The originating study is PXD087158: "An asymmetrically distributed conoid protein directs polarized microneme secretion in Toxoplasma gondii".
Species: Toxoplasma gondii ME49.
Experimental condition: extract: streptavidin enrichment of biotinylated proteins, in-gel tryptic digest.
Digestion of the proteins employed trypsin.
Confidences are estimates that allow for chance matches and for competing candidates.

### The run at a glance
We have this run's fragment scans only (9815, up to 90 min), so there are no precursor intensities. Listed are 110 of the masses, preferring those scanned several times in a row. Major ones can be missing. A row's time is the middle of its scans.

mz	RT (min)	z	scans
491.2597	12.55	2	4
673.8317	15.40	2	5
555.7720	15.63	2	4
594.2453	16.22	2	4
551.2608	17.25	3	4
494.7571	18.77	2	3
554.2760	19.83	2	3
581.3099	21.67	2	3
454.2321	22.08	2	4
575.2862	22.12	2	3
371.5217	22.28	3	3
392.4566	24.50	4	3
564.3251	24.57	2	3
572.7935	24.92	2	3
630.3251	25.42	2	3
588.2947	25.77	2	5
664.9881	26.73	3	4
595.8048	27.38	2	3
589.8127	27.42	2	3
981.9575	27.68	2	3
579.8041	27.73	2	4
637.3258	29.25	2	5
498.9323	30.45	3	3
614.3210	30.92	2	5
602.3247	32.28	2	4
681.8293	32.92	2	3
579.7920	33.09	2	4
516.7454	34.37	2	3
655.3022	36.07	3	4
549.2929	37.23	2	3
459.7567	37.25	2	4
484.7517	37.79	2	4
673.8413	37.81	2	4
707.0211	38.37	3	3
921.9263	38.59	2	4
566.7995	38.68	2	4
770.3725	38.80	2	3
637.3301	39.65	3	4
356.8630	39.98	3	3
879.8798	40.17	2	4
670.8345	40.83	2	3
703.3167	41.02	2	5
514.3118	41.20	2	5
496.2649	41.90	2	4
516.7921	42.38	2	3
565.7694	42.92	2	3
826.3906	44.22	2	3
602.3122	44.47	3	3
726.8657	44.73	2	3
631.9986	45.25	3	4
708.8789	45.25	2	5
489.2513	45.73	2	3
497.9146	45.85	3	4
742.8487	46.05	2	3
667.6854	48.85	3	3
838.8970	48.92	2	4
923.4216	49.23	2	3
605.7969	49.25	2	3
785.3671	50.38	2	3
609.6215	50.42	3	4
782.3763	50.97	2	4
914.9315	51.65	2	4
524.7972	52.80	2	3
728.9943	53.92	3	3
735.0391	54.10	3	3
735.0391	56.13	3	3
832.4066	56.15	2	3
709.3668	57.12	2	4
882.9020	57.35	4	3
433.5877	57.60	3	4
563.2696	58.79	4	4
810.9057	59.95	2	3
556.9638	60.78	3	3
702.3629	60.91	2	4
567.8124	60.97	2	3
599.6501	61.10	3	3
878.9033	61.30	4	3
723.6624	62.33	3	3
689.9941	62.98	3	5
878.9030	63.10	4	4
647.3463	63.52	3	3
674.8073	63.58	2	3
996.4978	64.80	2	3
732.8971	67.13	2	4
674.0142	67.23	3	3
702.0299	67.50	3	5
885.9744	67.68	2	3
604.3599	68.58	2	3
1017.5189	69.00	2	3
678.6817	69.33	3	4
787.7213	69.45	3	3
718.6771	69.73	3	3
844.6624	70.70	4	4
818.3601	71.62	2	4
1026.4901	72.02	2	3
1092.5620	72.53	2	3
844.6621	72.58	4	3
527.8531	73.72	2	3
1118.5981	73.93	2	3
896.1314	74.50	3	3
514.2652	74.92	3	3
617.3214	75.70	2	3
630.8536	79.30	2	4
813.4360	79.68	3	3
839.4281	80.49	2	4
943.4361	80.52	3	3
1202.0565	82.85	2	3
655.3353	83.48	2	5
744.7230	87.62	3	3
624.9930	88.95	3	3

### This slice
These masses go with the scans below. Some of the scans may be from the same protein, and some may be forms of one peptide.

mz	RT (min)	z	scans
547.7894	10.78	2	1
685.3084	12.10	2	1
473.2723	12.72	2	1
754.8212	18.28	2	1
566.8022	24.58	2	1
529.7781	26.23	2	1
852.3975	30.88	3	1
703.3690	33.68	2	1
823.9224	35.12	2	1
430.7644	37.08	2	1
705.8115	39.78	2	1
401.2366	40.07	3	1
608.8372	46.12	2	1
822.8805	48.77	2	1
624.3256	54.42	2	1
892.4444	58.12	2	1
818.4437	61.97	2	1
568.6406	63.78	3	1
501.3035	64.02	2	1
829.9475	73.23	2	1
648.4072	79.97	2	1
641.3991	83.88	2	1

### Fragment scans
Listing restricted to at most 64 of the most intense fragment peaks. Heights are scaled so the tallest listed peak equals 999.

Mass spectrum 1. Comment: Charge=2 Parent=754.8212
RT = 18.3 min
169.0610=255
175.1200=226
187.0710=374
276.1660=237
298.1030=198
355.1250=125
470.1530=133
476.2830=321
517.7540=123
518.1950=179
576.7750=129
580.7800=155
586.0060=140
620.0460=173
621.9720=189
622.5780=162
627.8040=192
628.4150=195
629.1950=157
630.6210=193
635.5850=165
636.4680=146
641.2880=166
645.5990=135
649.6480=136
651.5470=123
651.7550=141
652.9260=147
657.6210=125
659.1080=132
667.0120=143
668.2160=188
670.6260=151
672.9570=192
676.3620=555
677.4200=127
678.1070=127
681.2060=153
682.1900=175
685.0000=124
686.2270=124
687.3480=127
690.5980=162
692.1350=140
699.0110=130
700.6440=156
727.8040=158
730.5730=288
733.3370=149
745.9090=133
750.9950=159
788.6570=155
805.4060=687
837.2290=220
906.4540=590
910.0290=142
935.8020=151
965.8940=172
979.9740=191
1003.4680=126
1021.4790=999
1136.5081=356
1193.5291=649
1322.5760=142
Assigned peaks:
  175.1200 y1+
  276.1660 y2+
  476.2830 y4+
  676.3620 y6+
  805.4060 y7+
  906.4540 y8+
  1021.4790 y9+
  1136.5081 y10+
  1193.5291 y11+
  1322.5760 y12+
  187.0710 b2+
  1003.4680 y9-H2O+
  169.0610 b2-H2O+
  298.1030 b3-H2O+
  355.1250 b4-H2O+
  470.1530 b5-H2O+
  686.2270 b7-H2O+
Best match: EGEGDDTEAETVTR (0.99)
Protein: Translation initiation factor eIF2B subunit epsilon (TGME49_274190, A0A125YWB2)

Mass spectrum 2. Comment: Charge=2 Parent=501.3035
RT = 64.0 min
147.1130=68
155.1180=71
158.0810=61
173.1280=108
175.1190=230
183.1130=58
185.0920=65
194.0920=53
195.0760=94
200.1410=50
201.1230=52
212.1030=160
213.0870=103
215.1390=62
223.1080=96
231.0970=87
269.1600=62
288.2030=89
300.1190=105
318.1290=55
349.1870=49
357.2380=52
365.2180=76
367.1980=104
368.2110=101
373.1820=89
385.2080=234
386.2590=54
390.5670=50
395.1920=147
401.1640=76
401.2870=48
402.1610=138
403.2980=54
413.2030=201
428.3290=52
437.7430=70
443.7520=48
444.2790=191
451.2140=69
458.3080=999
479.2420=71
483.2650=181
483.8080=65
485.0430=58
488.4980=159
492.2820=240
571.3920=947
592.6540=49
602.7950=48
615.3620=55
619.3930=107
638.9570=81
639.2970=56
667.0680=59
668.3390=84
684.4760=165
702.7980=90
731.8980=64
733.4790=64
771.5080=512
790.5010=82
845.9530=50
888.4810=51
Assigned peaks:
  175.1190 y1+
  288.2030 y2+
  401.2870 y3+
  458.3080 y4+
  571.3920 y5+
  684.4760 y6+
  771.5080 y7+
  386.2590 y7++
  231.0970 b2+
  318.1290 b3+
  213.0870 b2-H2O+
  300.1190 b3-H2O+
  413.2030 b4-H2O+
  173.1280 int SI-CO
  183.1130 int SI-H2O
  201.1230 int SI
Best match: ETSILGLLR (0.99)
Protein: RNase NYN domain-containing protein (TGME49_265850, S8GGW0)

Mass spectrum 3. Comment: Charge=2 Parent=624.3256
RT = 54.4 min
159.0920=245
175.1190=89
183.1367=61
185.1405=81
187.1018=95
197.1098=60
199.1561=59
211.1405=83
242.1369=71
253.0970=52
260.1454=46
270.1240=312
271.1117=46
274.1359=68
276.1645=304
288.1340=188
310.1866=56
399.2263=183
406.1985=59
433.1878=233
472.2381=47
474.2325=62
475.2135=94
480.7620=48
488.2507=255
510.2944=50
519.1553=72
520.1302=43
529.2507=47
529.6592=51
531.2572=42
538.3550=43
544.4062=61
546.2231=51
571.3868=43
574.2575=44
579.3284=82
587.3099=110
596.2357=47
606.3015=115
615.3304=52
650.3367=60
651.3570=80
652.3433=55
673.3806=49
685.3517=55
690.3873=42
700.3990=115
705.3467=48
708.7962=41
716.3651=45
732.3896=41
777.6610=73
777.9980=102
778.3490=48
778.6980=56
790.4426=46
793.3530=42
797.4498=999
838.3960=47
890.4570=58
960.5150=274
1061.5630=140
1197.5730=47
Assigned peaks:
  175.1190 y1+
  276.1645 y2+
  488.2507 y4+
  587.3099 y5+
  700.3990 y6+
  797.4498 y7+
  399.2263 y7++
  960.5150 y8+
  480.7620 y8++
  1061.5630 y9+
  288.1340 b2+
  270.1240 b2-H2O+
  433.1878 b3-H2O+
  159.0920 Imm-W
Best match: WTYPLVPDTR (0.99)
Protein: Translation initiation factor eIF2B subunit epsilon (TGME49_274190, A0A125YWB2)

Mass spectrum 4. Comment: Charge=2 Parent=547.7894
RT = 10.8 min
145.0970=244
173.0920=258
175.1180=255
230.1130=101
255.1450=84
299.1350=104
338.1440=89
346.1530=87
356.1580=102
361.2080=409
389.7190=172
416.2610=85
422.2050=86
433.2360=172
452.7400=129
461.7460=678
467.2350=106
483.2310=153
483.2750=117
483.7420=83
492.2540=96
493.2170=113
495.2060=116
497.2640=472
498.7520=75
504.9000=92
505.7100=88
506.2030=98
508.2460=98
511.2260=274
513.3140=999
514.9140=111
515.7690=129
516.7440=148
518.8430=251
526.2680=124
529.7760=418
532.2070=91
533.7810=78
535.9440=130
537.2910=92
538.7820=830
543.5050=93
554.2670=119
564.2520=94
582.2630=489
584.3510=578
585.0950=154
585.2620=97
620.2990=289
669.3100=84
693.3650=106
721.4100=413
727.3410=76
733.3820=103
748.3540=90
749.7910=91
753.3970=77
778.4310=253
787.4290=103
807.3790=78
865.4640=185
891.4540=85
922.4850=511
Assigned peaks:
  175.1180 y1+
  416.2610 y3+
  513.3140 y4+
  584.3510 y5+
  721.4100 y6+
  361.2080 y6++
  778.4310 y7+
  389.7190 y7++
  865.4640 y8+
  433.2360 y8++
  922.4850 y9+
  461.7460 y9++
  497.2640 y10++
  173.0920 b2+
  230.1130 b3+
  511.2260 b6+
  582.2630 b7+
  807.3790 b9+
  452.7400 y9-H2O++
  299.1350 b4-H2O+
  356.1580 b5-H2O+
  493.2170 b6-H2O+
  564.2520 b7-H2O+
  145.0970 a2+
  483.2310 a6+
  554.2670 a7+
  538.7820 parent-H2O++
Best match: TAGSGHAPQLR (0.99)
Protein: Translation initiation factor eIF2B subunit epsilon (TGME49_274190, A0A125YWB2)

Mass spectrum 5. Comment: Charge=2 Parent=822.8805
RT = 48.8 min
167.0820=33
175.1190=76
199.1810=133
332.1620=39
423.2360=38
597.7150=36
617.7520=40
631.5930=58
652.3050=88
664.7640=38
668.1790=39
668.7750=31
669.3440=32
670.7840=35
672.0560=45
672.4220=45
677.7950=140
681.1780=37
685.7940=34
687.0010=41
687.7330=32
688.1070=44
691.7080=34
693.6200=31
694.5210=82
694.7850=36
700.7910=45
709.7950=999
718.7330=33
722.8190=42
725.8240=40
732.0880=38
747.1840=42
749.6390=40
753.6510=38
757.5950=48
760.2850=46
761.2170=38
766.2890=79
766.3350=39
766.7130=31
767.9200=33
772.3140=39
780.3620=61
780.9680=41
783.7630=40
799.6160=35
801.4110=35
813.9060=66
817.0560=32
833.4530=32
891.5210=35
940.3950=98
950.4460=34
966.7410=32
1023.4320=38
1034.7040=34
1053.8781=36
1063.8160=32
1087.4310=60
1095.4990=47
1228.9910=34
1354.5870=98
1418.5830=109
Assigned peaks:
  175.1190 y1+
  423.2360 y3+
  652.3050 y6+
  780.3620 y7+
  940.3950 y8+
  1087.4310 y9+
  617.7520 y10++
  1418.5830 y12+
  709.7950 y12++
  766.3350 y13++
  1023.4320 y9-CH4SO+
  1354.5870 y12-CH4SO+
  677.7950 y12-CH4SO++
  700.7910 y12-H2O++
  199.1810 a2+
  332.1620 int PSF
Best match: IIPSFM(ox)C(cam)QGGDFTR (0.99)
Protein: Peptidyl-prolyl cis-trans isomerase (TGME49_230520, A0A125YLU4)

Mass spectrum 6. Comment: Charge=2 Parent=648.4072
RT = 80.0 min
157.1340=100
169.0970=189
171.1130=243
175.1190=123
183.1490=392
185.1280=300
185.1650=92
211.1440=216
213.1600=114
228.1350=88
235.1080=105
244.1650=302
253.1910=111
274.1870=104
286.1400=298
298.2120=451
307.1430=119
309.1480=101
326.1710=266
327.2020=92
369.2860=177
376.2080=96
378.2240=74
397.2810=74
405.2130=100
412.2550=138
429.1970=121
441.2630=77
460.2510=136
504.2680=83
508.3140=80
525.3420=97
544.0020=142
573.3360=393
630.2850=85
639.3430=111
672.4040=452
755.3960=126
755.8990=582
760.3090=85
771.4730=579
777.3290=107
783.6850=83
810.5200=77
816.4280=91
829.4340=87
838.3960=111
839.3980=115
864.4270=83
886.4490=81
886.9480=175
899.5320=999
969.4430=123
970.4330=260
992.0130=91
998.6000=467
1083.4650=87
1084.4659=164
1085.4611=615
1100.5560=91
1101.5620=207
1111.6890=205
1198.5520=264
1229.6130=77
Assigned peaks:
  175.1190 y1+
  274.1870 y2+
  460.2510 y4+
  573.3360 y5+
  672.4040 y6+
  771.4730 y7+
  899.5320 y8+
  998.6000 y9+
  1111.6890 y10+
  185.1280 b2+
  298.2120 b3+
  397.2810 b4+
  525.3420 b5+
  441.2630 y8-H2O++
  508.3140 b5-NH3+
  157.1340 a2+
  369.2860 a4+
  286.1400 int GEV
  327.2020 int VQV
  412.2550 int ALVQ
Best match: LALVQVVLGEVR (0.99)
Protein: Uncharacterized protein (TGME49_268990, S8G972)

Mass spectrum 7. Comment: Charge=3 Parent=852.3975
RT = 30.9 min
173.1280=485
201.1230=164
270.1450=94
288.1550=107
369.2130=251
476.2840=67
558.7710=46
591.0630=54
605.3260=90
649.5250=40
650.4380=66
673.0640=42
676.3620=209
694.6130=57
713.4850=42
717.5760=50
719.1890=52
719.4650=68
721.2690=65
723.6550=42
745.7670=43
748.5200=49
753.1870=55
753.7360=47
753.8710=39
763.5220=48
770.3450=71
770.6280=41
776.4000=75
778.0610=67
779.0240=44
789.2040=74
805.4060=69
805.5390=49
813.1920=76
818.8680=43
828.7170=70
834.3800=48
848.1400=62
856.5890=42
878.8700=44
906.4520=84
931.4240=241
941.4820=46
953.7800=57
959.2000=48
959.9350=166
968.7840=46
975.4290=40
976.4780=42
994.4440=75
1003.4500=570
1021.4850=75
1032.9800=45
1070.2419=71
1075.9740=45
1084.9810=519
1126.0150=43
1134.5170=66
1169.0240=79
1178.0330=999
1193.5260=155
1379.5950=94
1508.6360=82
Compared with scan 1, the neutral mass is about 1046.54 Da heavier. Recurring here: scan 1's y4+, y6+, y7+, y8+, y9+ and y11+.
Assigned peaks:
  476.2840 y4+
  605.3260 y5+
  676.3620 y6+
  805.4060 y7+
  906.4520 y8+
  1021.4850 y9+
  1193.5260 y11+
  1379.5950 y13+
  1508.6360 y14+
  818.8680 y15++
  931.4240 y17++
  959.9350 y18++
  1003.4500 y19++
  1084.9810 y20++
  1134.5170 y21++
  1178.0330 y22++
  201.1230 b2+
  288.1550 b3+
  994.4440 y19-H2O++
  1075.9740 y20-H2O++
  1169.0240 y22-H2O++
  270.1450 b3-H2O+
  369.2130 b4-H2O+
  173.1280 a2+
Best match: TVSVYSGPQKEGEGDDTEAETVTR (0.99)
Protein: Translation initiation factor eIF2B subunit epsilon (TGME49_274190, A0A125YWB2)

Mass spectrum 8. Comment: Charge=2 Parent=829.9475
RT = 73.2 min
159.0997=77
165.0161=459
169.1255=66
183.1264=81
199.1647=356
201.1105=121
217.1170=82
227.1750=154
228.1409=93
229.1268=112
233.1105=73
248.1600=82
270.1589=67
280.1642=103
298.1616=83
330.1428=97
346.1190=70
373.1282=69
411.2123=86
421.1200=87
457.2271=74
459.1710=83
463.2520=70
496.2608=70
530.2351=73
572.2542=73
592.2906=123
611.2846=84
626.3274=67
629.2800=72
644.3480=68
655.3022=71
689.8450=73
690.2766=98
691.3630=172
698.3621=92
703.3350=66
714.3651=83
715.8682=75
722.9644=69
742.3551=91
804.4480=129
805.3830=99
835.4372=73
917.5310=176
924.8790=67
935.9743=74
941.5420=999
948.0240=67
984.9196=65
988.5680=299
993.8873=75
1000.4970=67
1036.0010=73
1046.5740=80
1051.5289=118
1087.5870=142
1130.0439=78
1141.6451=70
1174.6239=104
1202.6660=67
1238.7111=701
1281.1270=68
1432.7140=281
Assigned peaks:
  248.1600 y2+
  463.2520 y4+
  592.2906 y5+
  691.3630 y6+
  804.4480 y7+
  917.5310 y8+
  988.5680 y9+
  1202.6660 y11+
  1432.7140 y13+
  227.1750 b2+
  457.2271 b4+
  572.2542 b5+
  742.3551 b7+
  714.3651 a7+
  459.1710 int LDDD
Best match: LLDDDVALLVESQTK (0.99)
Protein: Translation initiation factor eIF2B subunit epsilon (TGME49_274190, A0A125YWB2)

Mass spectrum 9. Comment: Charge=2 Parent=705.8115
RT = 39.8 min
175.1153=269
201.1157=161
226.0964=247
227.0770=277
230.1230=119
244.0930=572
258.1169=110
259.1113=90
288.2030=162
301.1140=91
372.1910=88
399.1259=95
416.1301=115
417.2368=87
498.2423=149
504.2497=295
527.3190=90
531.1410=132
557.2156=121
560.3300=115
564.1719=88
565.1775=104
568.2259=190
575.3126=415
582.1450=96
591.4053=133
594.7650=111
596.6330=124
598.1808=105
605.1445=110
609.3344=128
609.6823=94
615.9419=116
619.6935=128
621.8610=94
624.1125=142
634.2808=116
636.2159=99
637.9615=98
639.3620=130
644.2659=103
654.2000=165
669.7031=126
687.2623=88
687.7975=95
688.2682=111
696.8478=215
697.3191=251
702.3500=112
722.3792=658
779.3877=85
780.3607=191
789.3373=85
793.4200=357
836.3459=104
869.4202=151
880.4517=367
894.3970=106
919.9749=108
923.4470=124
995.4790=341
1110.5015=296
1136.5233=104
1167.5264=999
Assigned peaks:
  288.2030 y2+
  575.3126 y5+
  722.3792 y6+
  793.4200 y7+
  880.4517 y8+
  995.4790 y9+
  498.2423 y9++
  1110.5015 y10+
  1167.5264 y11+
  244.0930 b2+
  301.1140 b3+
Best match: DQGDDSAFASEIR (0.99)
Protein: Translation initiation factor eIF2B subunit epsilon (TGME49_274190, A0A125YWB2)

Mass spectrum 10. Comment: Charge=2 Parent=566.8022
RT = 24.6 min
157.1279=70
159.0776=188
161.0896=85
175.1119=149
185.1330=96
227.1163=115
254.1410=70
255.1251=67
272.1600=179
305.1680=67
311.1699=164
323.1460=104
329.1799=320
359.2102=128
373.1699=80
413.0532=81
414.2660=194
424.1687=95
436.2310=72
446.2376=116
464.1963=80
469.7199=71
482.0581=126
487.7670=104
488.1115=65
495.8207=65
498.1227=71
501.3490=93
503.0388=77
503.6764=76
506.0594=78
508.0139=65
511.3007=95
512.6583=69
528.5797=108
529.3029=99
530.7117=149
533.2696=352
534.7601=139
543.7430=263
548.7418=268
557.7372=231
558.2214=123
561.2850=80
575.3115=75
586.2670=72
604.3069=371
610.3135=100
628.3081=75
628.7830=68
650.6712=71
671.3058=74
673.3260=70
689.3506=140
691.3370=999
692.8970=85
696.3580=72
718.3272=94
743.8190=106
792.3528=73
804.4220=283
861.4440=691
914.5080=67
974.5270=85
Assigned peaks:
  359.2102 y3+
  446.2376 y4+
  533.2696 y5+
  604.3069 y6+
  691.3370 y7+
  804.4220 y8+
  974.5270 y10+
  487.7670 y10++
  159.0776 b2+
  272.1600 b3+
  329.1799 b4+
  529.3029 b6+
  861.4440 b10+
  673.3260 y7-H2O+
  311.1699 b4-H2O+
Best match: SALGLSASSSPR (0.99)
Protein: Uncharacterized protein (TGME49_268990, S8G972)

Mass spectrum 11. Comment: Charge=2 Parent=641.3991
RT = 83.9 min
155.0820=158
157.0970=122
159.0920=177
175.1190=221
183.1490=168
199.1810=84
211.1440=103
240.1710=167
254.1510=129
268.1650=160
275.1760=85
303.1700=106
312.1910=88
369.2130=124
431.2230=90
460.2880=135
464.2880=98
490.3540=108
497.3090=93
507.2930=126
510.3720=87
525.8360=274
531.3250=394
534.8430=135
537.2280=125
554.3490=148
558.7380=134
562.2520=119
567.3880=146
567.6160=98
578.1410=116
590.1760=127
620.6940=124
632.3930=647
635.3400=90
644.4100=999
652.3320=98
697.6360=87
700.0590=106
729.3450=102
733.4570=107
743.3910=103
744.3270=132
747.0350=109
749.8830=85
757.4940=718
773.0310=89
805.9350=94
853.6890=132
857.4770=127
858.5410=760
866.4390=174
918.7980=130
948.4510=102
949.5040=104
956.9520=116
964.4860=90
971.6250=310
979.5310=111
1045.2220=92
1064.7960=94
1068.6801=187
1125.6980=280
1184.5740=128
Assigned peaks:
  175.1190 y1+
  460.2880 y4+
  531.3250 y5+
  644.4100 y6+
  757.4940 y7+
  858.5410 y8+
  971.6250 y9+
  1068.6801 y10+
  534.8430 y10++
  1125.6980 y11+
  157.0970 b2+
  525.8360 y10-H2O++
  554.3490 y11-H2O++
  507.2930 b6-H2O+
  733.4570 b8-H2O+
  632.3930 parent-H2O++
  155.0820 int GP
  183.1490 int PL-CO
  211.1440 int PL
  254.1510 int VGP
  268.1650 int GPL
  312.1910 int PLT
  369.2130 int GPLT
Best match: GVGPLTILAATLR (0.99)
Protein: Uncharacterized protein (TGME49_268990, S8G972)

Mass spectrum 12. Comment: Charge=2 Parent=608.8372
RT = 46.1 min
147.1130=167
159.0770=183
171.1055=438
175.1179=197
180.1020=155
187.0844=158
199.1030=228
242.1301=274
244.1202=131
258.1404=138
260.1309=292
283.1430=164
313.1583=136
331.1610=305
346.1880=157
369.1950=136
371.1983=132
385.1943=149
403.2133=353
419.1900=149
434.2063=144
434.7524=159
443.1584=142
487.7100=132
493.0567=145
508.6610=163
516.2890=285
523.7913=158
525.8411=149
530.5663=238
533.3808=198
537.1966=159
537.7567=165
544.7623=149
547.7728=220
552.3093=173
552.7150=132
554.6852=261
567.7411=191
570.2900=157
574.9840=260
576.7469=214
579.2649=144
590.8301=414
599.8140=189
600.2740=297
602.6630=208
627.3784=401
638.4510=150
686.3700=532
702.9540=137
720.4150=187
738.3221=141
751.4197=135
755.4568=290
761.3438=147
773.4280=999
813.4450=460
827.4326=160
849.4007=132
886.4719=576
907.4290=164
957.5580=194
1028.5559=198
Assigned peaks:
  175.1179 y1+
  346.1880 y4+
  516.2890 y6+
  773.4280 y9+
  957.5580 y11+
  331.1610 b4+
  434.7524 y10-H2O++
  570.2900 b7-H2O+
Best match: TSAALSGLLGGGGR (0.90)
Protein: Autophagy-related cysteine peptidase atg4, putative (TGME49_206450, S8F2H1)

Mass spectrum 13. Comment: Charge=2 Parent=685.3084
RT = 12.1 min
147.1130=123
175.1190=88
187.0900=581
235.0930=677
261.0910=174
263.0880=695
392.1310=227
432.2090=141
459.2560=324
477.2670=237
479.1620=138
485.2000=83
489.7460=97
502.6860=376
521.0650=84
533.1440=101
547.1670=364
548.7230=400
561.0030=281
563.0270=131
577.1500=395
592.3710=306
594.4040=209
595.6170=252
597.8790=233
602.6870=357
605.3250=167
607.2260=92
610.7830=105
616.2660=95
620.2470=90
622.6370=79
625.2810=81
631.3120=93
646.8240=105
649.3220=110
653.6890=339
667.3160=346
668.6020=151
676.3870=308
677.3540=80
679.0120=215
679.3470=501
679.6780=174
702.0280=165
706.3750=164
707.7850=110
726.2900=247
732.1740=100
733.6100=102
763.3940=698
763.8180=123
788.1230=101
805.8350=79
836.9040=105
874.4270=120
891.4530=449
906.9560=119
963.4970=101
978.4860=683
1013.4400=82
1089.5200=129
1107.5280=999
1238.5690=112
Assigned peaks:
  147.1130 y1+
  477.2670 y5+
  605.3250 y6+
  706.3750 y7+
  763.3940 y8+
  891.4530 y9+
  978.4860 y10+
  489.7460 y10++
  1107.5280 y11+
  1238.5690 y12+
  263.0880 b2+
  392.1310 b3+
  479.1620 b4+
  607.2260 b5+
  459.2560 y5-H2O+
  874.4270 y9-NH3+
  1089.5200 y11-H2O+
  610.7830 y12-H2O++
  235.0930 a2+
  261.0910 int ME
Best match: MMESQGTQSGSVK (0.99)
Protein: Peptidyl-prolyl cis-trans isomerase (TGME49_230520, A0A125YLU4)

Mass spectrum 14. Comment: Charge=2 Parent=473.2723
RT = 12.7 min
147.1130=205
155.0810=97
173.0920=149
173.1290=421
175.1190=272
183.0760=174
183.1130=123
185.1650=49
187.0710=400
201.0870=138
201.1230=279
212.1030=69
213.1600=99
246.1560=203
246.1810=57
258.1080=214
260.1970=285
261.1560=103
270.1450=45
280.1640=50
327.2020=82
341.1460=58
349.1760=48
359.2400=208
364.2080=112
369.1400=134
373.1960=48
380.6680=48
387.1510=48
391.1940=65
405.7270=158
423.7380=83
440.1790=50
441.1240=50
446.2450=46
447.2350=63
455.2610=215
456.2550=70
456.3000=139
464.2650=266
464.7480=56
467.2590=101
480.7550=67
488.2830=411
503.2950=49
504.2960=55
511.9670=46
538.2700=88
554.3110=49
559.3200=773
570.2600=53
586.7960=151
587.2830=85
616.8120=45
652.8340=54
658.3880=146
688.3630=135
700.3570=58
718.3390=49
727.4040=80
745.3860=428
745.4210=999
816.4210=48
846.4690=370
Assigned peaks:
  147.1130 y1+
  260.1970 y2+
  658.3880 y6+
  745.4210 y7+
  846.4690 y8+
  423.7380 y8++
  201.1230 b2+
  587.2830 b6+
  727.4040 y7-H2O+
  364.2080 y7-H2O++
  183.1130 b2-H2O+
  270.1450 b3-H2O+
  173.1290 a2+
  464.2650 parent-H2O++
  327.2020 int NVI
  455.2610 int QNVI
Best match: VTSGQNVIK (0.99)
Protein: Peptidyl-prolyl cis-trans isomerase (TGME49_230520, A0A125YLU4)

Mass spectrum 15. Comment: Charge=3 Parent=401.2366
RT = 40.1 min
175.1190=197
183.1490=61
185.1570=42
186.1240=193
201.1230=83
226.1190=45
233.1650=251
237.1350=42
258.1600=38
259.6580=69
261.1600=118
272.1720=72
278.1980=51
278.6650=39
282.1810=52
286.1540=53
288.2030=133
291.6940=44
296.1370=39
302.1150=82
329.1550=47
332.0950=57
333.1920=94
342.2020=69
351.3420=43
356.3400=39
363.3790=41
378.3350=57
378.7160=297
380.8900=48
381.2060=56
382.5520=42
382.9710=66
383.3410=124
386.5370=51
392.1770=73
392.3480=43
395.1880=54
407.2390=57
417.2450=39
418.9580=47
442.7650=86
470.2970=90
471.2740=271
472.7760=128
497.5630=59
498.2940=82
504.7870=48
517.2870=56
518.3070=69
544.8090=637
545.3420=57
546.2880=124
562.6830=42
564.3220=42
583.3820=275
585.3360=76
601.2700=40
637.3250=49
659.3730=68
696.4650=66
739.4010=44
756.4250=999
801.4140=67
Assigned peaks:
  175.1190 y1+
  288.2030 y2+
  417.2450 y3+
  546.2880 y4+
  659.3730 y5+
  756.4250 y6+
  378.7160 y6++
  442.7650 y7++
  471.2740 y8++
  544.8090 y9++
  261.1600 b2+
  739.4010 y6-NH3+
  233.1650 a2+
  186.1240 int GK
  333.1920 int FGK
Best match: LFGKPLEELR (0.99)
Protein: SWI2/SNF2 Brahma-like putative (TGME49_320300, A0A125YUI6)

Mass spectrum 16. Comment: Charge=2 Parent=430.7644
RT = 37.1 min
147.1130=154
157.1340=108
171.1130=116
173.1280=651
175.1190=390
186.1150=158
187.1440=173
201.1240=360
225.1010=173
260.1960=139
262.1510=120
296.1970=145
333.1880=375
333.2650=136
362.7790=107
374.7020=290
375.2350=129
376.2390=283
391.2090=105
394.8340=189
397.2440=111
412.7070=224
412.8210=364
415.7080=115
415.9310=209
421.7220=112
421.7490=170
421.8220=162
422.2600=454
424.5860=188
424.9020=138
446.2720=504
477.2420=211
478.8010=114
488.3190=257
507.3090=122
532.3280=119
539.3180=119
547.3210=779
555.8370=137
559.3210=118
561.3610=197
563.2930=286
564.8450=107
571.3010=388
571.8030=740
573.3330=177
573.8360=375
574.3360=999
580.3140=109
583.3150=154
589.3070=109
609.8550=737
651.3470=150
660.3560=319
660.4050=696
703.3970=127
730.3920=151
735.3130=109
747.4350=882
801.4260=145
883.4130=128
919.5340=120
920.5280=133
Assigned peaks:
  175.1190 y1+
  262.1510 y2+
  333.1880 y3+
  446.2720 y4+
  547.3210 y5+
  660.4050 y6+
  747.4350 y7+
  201.1240 b2+
  296.1970 b3-H2O+
  397.2440 b4-H2O+
  173.1280 a2+
Best match: LSLTLASR (0.99)
Protein: Uncharacterized protein (TGME49_290605, S8EX51)

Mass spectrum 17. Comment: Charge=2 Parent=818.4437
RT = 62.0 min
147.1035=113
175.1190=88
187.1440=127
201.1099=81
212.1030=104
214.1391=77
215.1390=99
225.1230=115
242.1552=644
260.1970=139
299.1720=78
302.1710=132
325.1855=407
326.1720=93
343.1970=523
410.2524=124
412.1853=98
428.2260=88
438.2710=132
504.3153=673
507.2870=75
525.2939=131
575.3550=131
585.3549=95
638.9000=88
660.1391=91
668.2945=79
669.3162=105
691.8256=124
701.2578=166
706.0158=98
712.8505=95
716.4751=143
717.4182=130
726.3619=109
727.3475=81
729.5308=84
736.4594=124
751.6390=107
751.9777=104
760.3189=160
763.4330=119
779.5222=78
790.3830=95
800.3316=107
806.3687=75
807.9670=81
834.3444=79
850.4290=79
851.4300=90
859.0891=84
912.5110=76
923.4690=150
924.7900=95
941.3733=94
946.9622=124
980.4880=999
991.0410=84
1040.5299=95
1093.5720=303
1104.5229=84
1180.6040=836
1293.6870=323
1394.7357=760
Assigned peaks:
  260.1970 y2+
  504.3153 y4+
  575.3550 y5+
  763.4330 y7+
  923.4690 y8+
  980.4880 y9+
  1093.5720 y10+
  1180.6040 y11+
  1293.6870 y12+
  1394.7357 y13+
  343.1970 b3+
  225.1230 b2-NH3+
  325.1855 b3-H2O+
  326.1720 b3-NH3+
  438.2710 b4-H2O+
  187.1440 int TI-CO
  215.1390 int TI
  302.1710 int TIS
Best match: LQTISLGC(cam)STAPFIK (0.99)
Protein: Translation initiation factor eIF2B subunit epsilon (TGME49_274190, A0A125YWB2)

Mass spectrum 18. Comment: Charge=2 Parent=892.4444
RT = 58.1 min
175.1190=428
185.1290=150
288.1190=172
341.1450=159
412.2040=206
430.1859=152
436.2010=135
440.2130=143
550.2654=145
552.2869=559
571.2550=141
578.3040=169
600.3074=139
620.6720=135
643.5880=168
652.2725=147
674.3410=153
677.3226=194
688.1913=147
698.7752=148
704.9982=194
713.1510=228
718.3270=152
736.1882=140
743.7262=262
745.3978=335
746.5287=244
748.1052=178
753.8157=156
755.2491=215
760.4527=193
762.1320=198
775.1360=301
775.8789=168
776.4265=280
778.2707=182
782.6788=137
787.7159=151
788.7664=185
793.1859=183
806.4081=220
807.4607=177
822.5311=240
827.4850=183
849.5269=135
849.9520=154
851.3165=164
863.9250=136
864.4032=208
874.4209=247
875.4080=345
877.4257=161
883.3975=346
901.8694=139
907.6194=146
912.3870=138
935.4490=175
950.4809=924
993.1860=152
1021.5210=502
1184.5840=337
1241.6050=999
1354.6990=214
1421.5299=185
Assigned peaks:
  175.1190 y1+
  578.3040 y4+
  950.4809 y7+
  1021.5210 y8+
  1184.5840 y9+
  1241.6050 y10+
  1354.6990 y11+
  341.1450 b4-H2O+
  288.1190 int ASE
Best match: AASEALGYAPFQQFQR (0.90)
Protein: Uncharacterized protein (TGME49_290605, S8EX51)

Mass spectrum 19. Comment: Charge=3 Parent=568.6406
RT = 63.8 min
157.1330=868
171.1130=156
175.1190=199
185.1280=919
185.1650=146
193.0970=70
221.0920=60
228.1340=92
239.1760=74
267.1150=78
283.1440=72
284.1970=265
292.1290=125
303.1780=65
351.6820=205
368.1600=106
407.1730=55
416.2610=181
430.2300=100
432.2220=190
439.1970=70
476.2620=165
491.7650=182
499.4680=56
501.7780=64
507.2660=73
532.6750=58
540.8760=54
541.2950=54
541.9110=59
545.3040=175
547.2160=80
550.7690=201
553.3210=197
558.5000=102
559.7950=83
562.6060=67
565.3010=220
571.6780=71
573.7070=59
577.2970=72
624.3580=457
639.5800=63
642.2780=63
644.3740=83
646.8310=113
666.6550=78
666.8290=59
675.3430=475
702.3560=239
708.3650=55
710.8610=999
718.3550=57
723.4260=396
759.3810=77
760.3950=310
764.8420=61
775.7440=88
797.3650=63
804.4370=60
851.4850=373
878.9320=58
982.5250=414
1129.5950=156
Assigned peaks:
  175.1190 y1+
  303.1780 y2+
  416.2610 y3+
  553.3210 y4+
  624.3580 y5+
  723.4260 y6+
  851.4850 y7+
  982.5250 y8+
  491.7650 y8++
  1129.5950 y9+
  565.3010 y9++
  646.8310 y10++
  675.3430 y11++
  710.8610 y12++
  760.3950 y13++
  507.2660 y13+++
  185.1280 b2+
  284.1970 b3+
  666.8290 y11-NH3++
  157.1330 a2+
  171.1130 int VA
  193.0970 int GY-CO
  221.0920 int GY
  228.1340 int QV
  292.1290 int AGY
  368.1600 int GYF
  407.1730 int FMQ
  439.1970 int AGYF
Best match: ALVAGYFMQVAHLQR (0.99)
Protein: RNA helicase (TGME49_233520, A0A125YS58)

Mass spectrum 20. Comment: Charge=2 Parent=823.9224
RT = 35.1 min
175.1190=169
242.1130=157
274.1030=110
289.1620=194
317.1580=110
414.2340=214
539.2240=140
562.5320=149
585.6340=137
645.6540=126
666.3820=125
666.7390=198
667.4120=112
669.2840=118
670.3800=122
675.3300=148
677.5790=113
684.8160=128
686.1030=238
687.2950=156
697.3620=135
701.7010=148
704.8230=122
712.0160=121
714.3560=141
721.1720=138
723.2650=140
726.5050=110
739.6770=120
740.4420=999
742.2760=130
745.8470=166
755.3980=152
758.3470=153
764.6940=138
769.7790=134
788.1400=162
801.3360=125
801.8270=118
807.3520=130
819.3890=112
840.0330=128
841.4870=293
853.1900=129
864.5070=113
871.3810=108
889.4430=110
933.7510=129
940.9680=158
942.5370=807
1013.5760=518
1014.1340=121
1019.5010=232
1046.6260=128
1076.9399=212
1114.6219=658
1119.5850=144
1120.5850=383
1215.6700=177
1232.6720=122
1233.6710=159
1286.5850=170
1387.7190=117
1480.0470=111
Assigned peaks:
  175.1190 y1+
  289.1620 y2+
  740.4420 y6+
  841.4870 y7+
  942.5370 y8+
  1013.5760 y9+
  1114.6219 y10+
  1215.6700 y11+
  1387.7190 y13+
  242.1130 b3-H2O+
  687.2950 b8-H2O+
  274.1030 int TGD
Best match: GTTGDTTATTPLQLNR (0.99)
Protein: SWI2/SNF2 Brahma-like putative (TGME49_320300, A0A125YUI6)

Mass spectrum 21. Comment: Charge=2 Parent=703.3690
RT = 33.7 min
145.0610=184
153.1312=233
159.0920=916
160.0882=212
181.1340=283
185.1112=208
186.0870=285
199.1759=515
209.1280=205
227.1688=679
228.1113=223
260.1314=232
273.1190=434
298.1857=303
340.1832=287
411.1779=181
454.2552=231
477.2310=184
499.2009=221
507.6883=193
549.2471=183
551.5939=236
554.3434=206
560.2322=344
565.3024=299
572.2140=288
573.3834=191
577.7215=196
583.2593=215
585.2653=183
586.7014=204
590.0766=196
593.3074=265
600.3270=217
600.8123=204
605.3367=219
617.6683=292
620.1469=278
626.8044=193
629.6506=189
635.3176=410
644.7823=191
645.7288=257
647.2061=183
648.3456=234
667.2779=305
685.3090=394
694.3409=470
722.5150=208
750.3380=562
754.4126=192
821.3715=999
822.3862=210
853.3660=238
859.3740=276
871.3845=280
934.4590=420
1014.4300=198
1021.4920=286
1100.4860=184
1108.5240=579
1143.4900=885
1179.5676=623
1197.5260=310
Assigned peaks:
  635.3176 y6+
  750.3380 y7+
  821.3715 y8+
  934.4590 y9+
  1021.4920 y10+
  1108.5240 y11+
  1179.5676 y12+
Best match: LLASSLADASSSQR (0.99)
Protein: SWI2/SNF2 Brahma-like putative (TGME49_320300, A0A125YUI6)

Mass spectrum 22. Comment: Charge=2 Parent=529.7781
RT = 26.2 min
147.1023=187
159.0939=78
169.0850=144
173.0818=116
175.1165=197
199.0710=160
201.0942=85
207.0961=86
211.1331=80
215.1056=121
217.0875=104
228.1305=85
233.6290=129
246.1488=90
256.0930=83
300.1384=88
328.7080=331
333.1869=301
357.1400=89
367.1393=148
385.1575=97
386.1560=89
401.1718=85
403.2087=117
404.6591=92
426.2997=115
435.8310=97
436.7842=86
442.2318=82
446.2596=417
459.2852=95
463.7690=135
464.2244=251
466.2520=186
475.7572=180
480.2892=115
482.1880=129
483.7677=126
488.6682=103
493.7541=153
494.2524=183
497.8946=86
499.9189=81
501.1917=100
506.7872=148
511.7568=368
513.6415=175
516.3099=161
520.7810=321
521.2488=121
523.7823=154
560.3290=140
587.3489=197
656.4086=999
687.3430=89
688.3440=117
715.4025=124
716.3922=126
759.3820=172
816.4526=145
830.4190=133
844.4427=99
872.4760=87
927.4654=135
Assigned peaks:
  175.1165 y1+
  333.1869 y3+
  656.4086 y6+
  328.7080 y6++
  872.4760 y8+
  256.0930 b3-H2O+
  482.1880 b5-H2O+
  520.7810 parent-H2O++
Best match: EGSEPLLSAR (0.90)
Protein: Uncharacterized protein (TGME49_268990, S8G972)

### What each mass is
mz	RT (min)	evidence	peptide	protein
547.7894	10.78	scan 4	TAGSGHAPQLR	Translation initiation factor eIF2B subunit epsilon (A0A125YWB2)
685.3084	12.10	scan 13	MMESQGTQSGSVK	Peptidyl-prolyl cis-trans isomerase (A0A125YLU4)
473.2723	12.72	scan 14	VTSGQNVIK	Peptidyl-prolyl cis-trans isomerase (A0A125YLU4)
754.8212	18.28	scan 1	EGEGDDTEAETVTR	Translation initiation factor eIF2B subunit epsilon (A0A125YWB2)
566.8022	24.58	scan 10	SALGLSASSSPR	Uncharacterized protein (S8G972)
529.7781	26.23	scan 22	EGSEPLLSAR	Uncharacterized protein (S8G972)
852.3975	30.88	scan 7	TVSVYSGPQKEGEGDDTEAETVTR	Translation initiation factor eIF2B subunit epsilon (A0A125YWB2)
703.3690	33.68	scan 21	LLASSLADASSSQR	SWI2/SNF2 Brahma-like putative (A0A125YUI6)
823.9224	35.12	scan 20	GTTGDTTATTPLQLNR	SWI2/SNF2 Brahma-like putative (A0A125YUI6)
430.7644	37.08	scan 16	LSLTLASR	Uncharacterized protein (S8EX51)
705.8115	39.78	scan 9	DQGDDSAFASEIR	Translation initiation factor eIF2B subunit epsilon (A0A125YWB2)
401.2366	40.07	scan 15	LFGKPLEELR	SWI2/SNF2 Brahma-like putative (A0A125YUI6)
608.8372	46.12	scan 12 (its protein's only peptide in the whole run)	TSAALSGLLGGGGR	Autophagy-related cysteine peptidase atg4, putative (S8F2H1) (rests on one peptide)
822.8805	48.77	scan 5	IIPSFM(ox)C(cam)QGGDFTR	Peptidyl-prolyl cis-trans isomerase (A0A125YLU4)
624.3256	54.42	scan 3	WTYPLVPDTR	Translation initiation factor eIF2B subunit epsilon (A0A125YWB2)
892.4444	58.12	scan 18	AASEALGYAPFQQFQR	Uncharacterized protein (S8EX51)
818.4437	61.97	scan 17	LQTISLGC(cam)STAPFIK	Translation initiation factor eIF2B subunit epsilon (A0A125YWB2)
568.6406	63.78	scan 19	ALVAGYFMQVAHLQR	RNA helicase (A0A125YS58)
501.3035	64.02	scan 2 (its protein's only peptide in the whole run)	ETSILGLLR	RNase NYN domain-containing protein (S8GGW0) (rests on one peptide)
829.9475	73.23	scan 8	LLDDDVALLVESQTK	Translation initiation factor eIF2B subunit epsilon (A0A125YWB2)
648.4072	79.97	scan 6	LALVQVVLGEVR	Uncharacterized protein (S8G972)
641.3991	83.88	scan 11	GVGPLTILAATLR	Uncharacterized protein (S8G972)

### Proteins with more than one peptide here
- Scans 1, 3, 4, 7, 8, 9 and 17: 7 peptides of Translation initiation factor eIF2B subunit epsilon (TGME49_274190, A0A125YWB2). These scans cover residues 232-246, 364-384, 545-559, 600-612 and 714-737 of its 809 residues.
- Scans 5, 13 and 14: 3 peptides of Peptidyl-prolyl cis-trans isomerase (TGME49_230520, A0A125YLU4). These scans cover residues 128-141 and 204-225 of its 237 residues.
- Scans 6, 10, 11 and 22: 4 peptides of Uncharacterized protein (TGME49_268990, S8G972). These scans cover residues 65-76, 477-486, 534-546 and 1213-1224 of its 1250 residues.
- Scans 15, 20 and 21: 3 peptides of SWI2/SNF2 Brahma-like putative (TGME49_320300, A0A125YUI6). These scans cover residues 327-340, 1184-1199 and 1218-1227 of its 1628 residues.
- Scans 16 and 18: 2 peptides of Uncharacterized protein (TGME49_290605, S8EX51). These scans cover residues 202-209 and 476-491 of its 561 residues.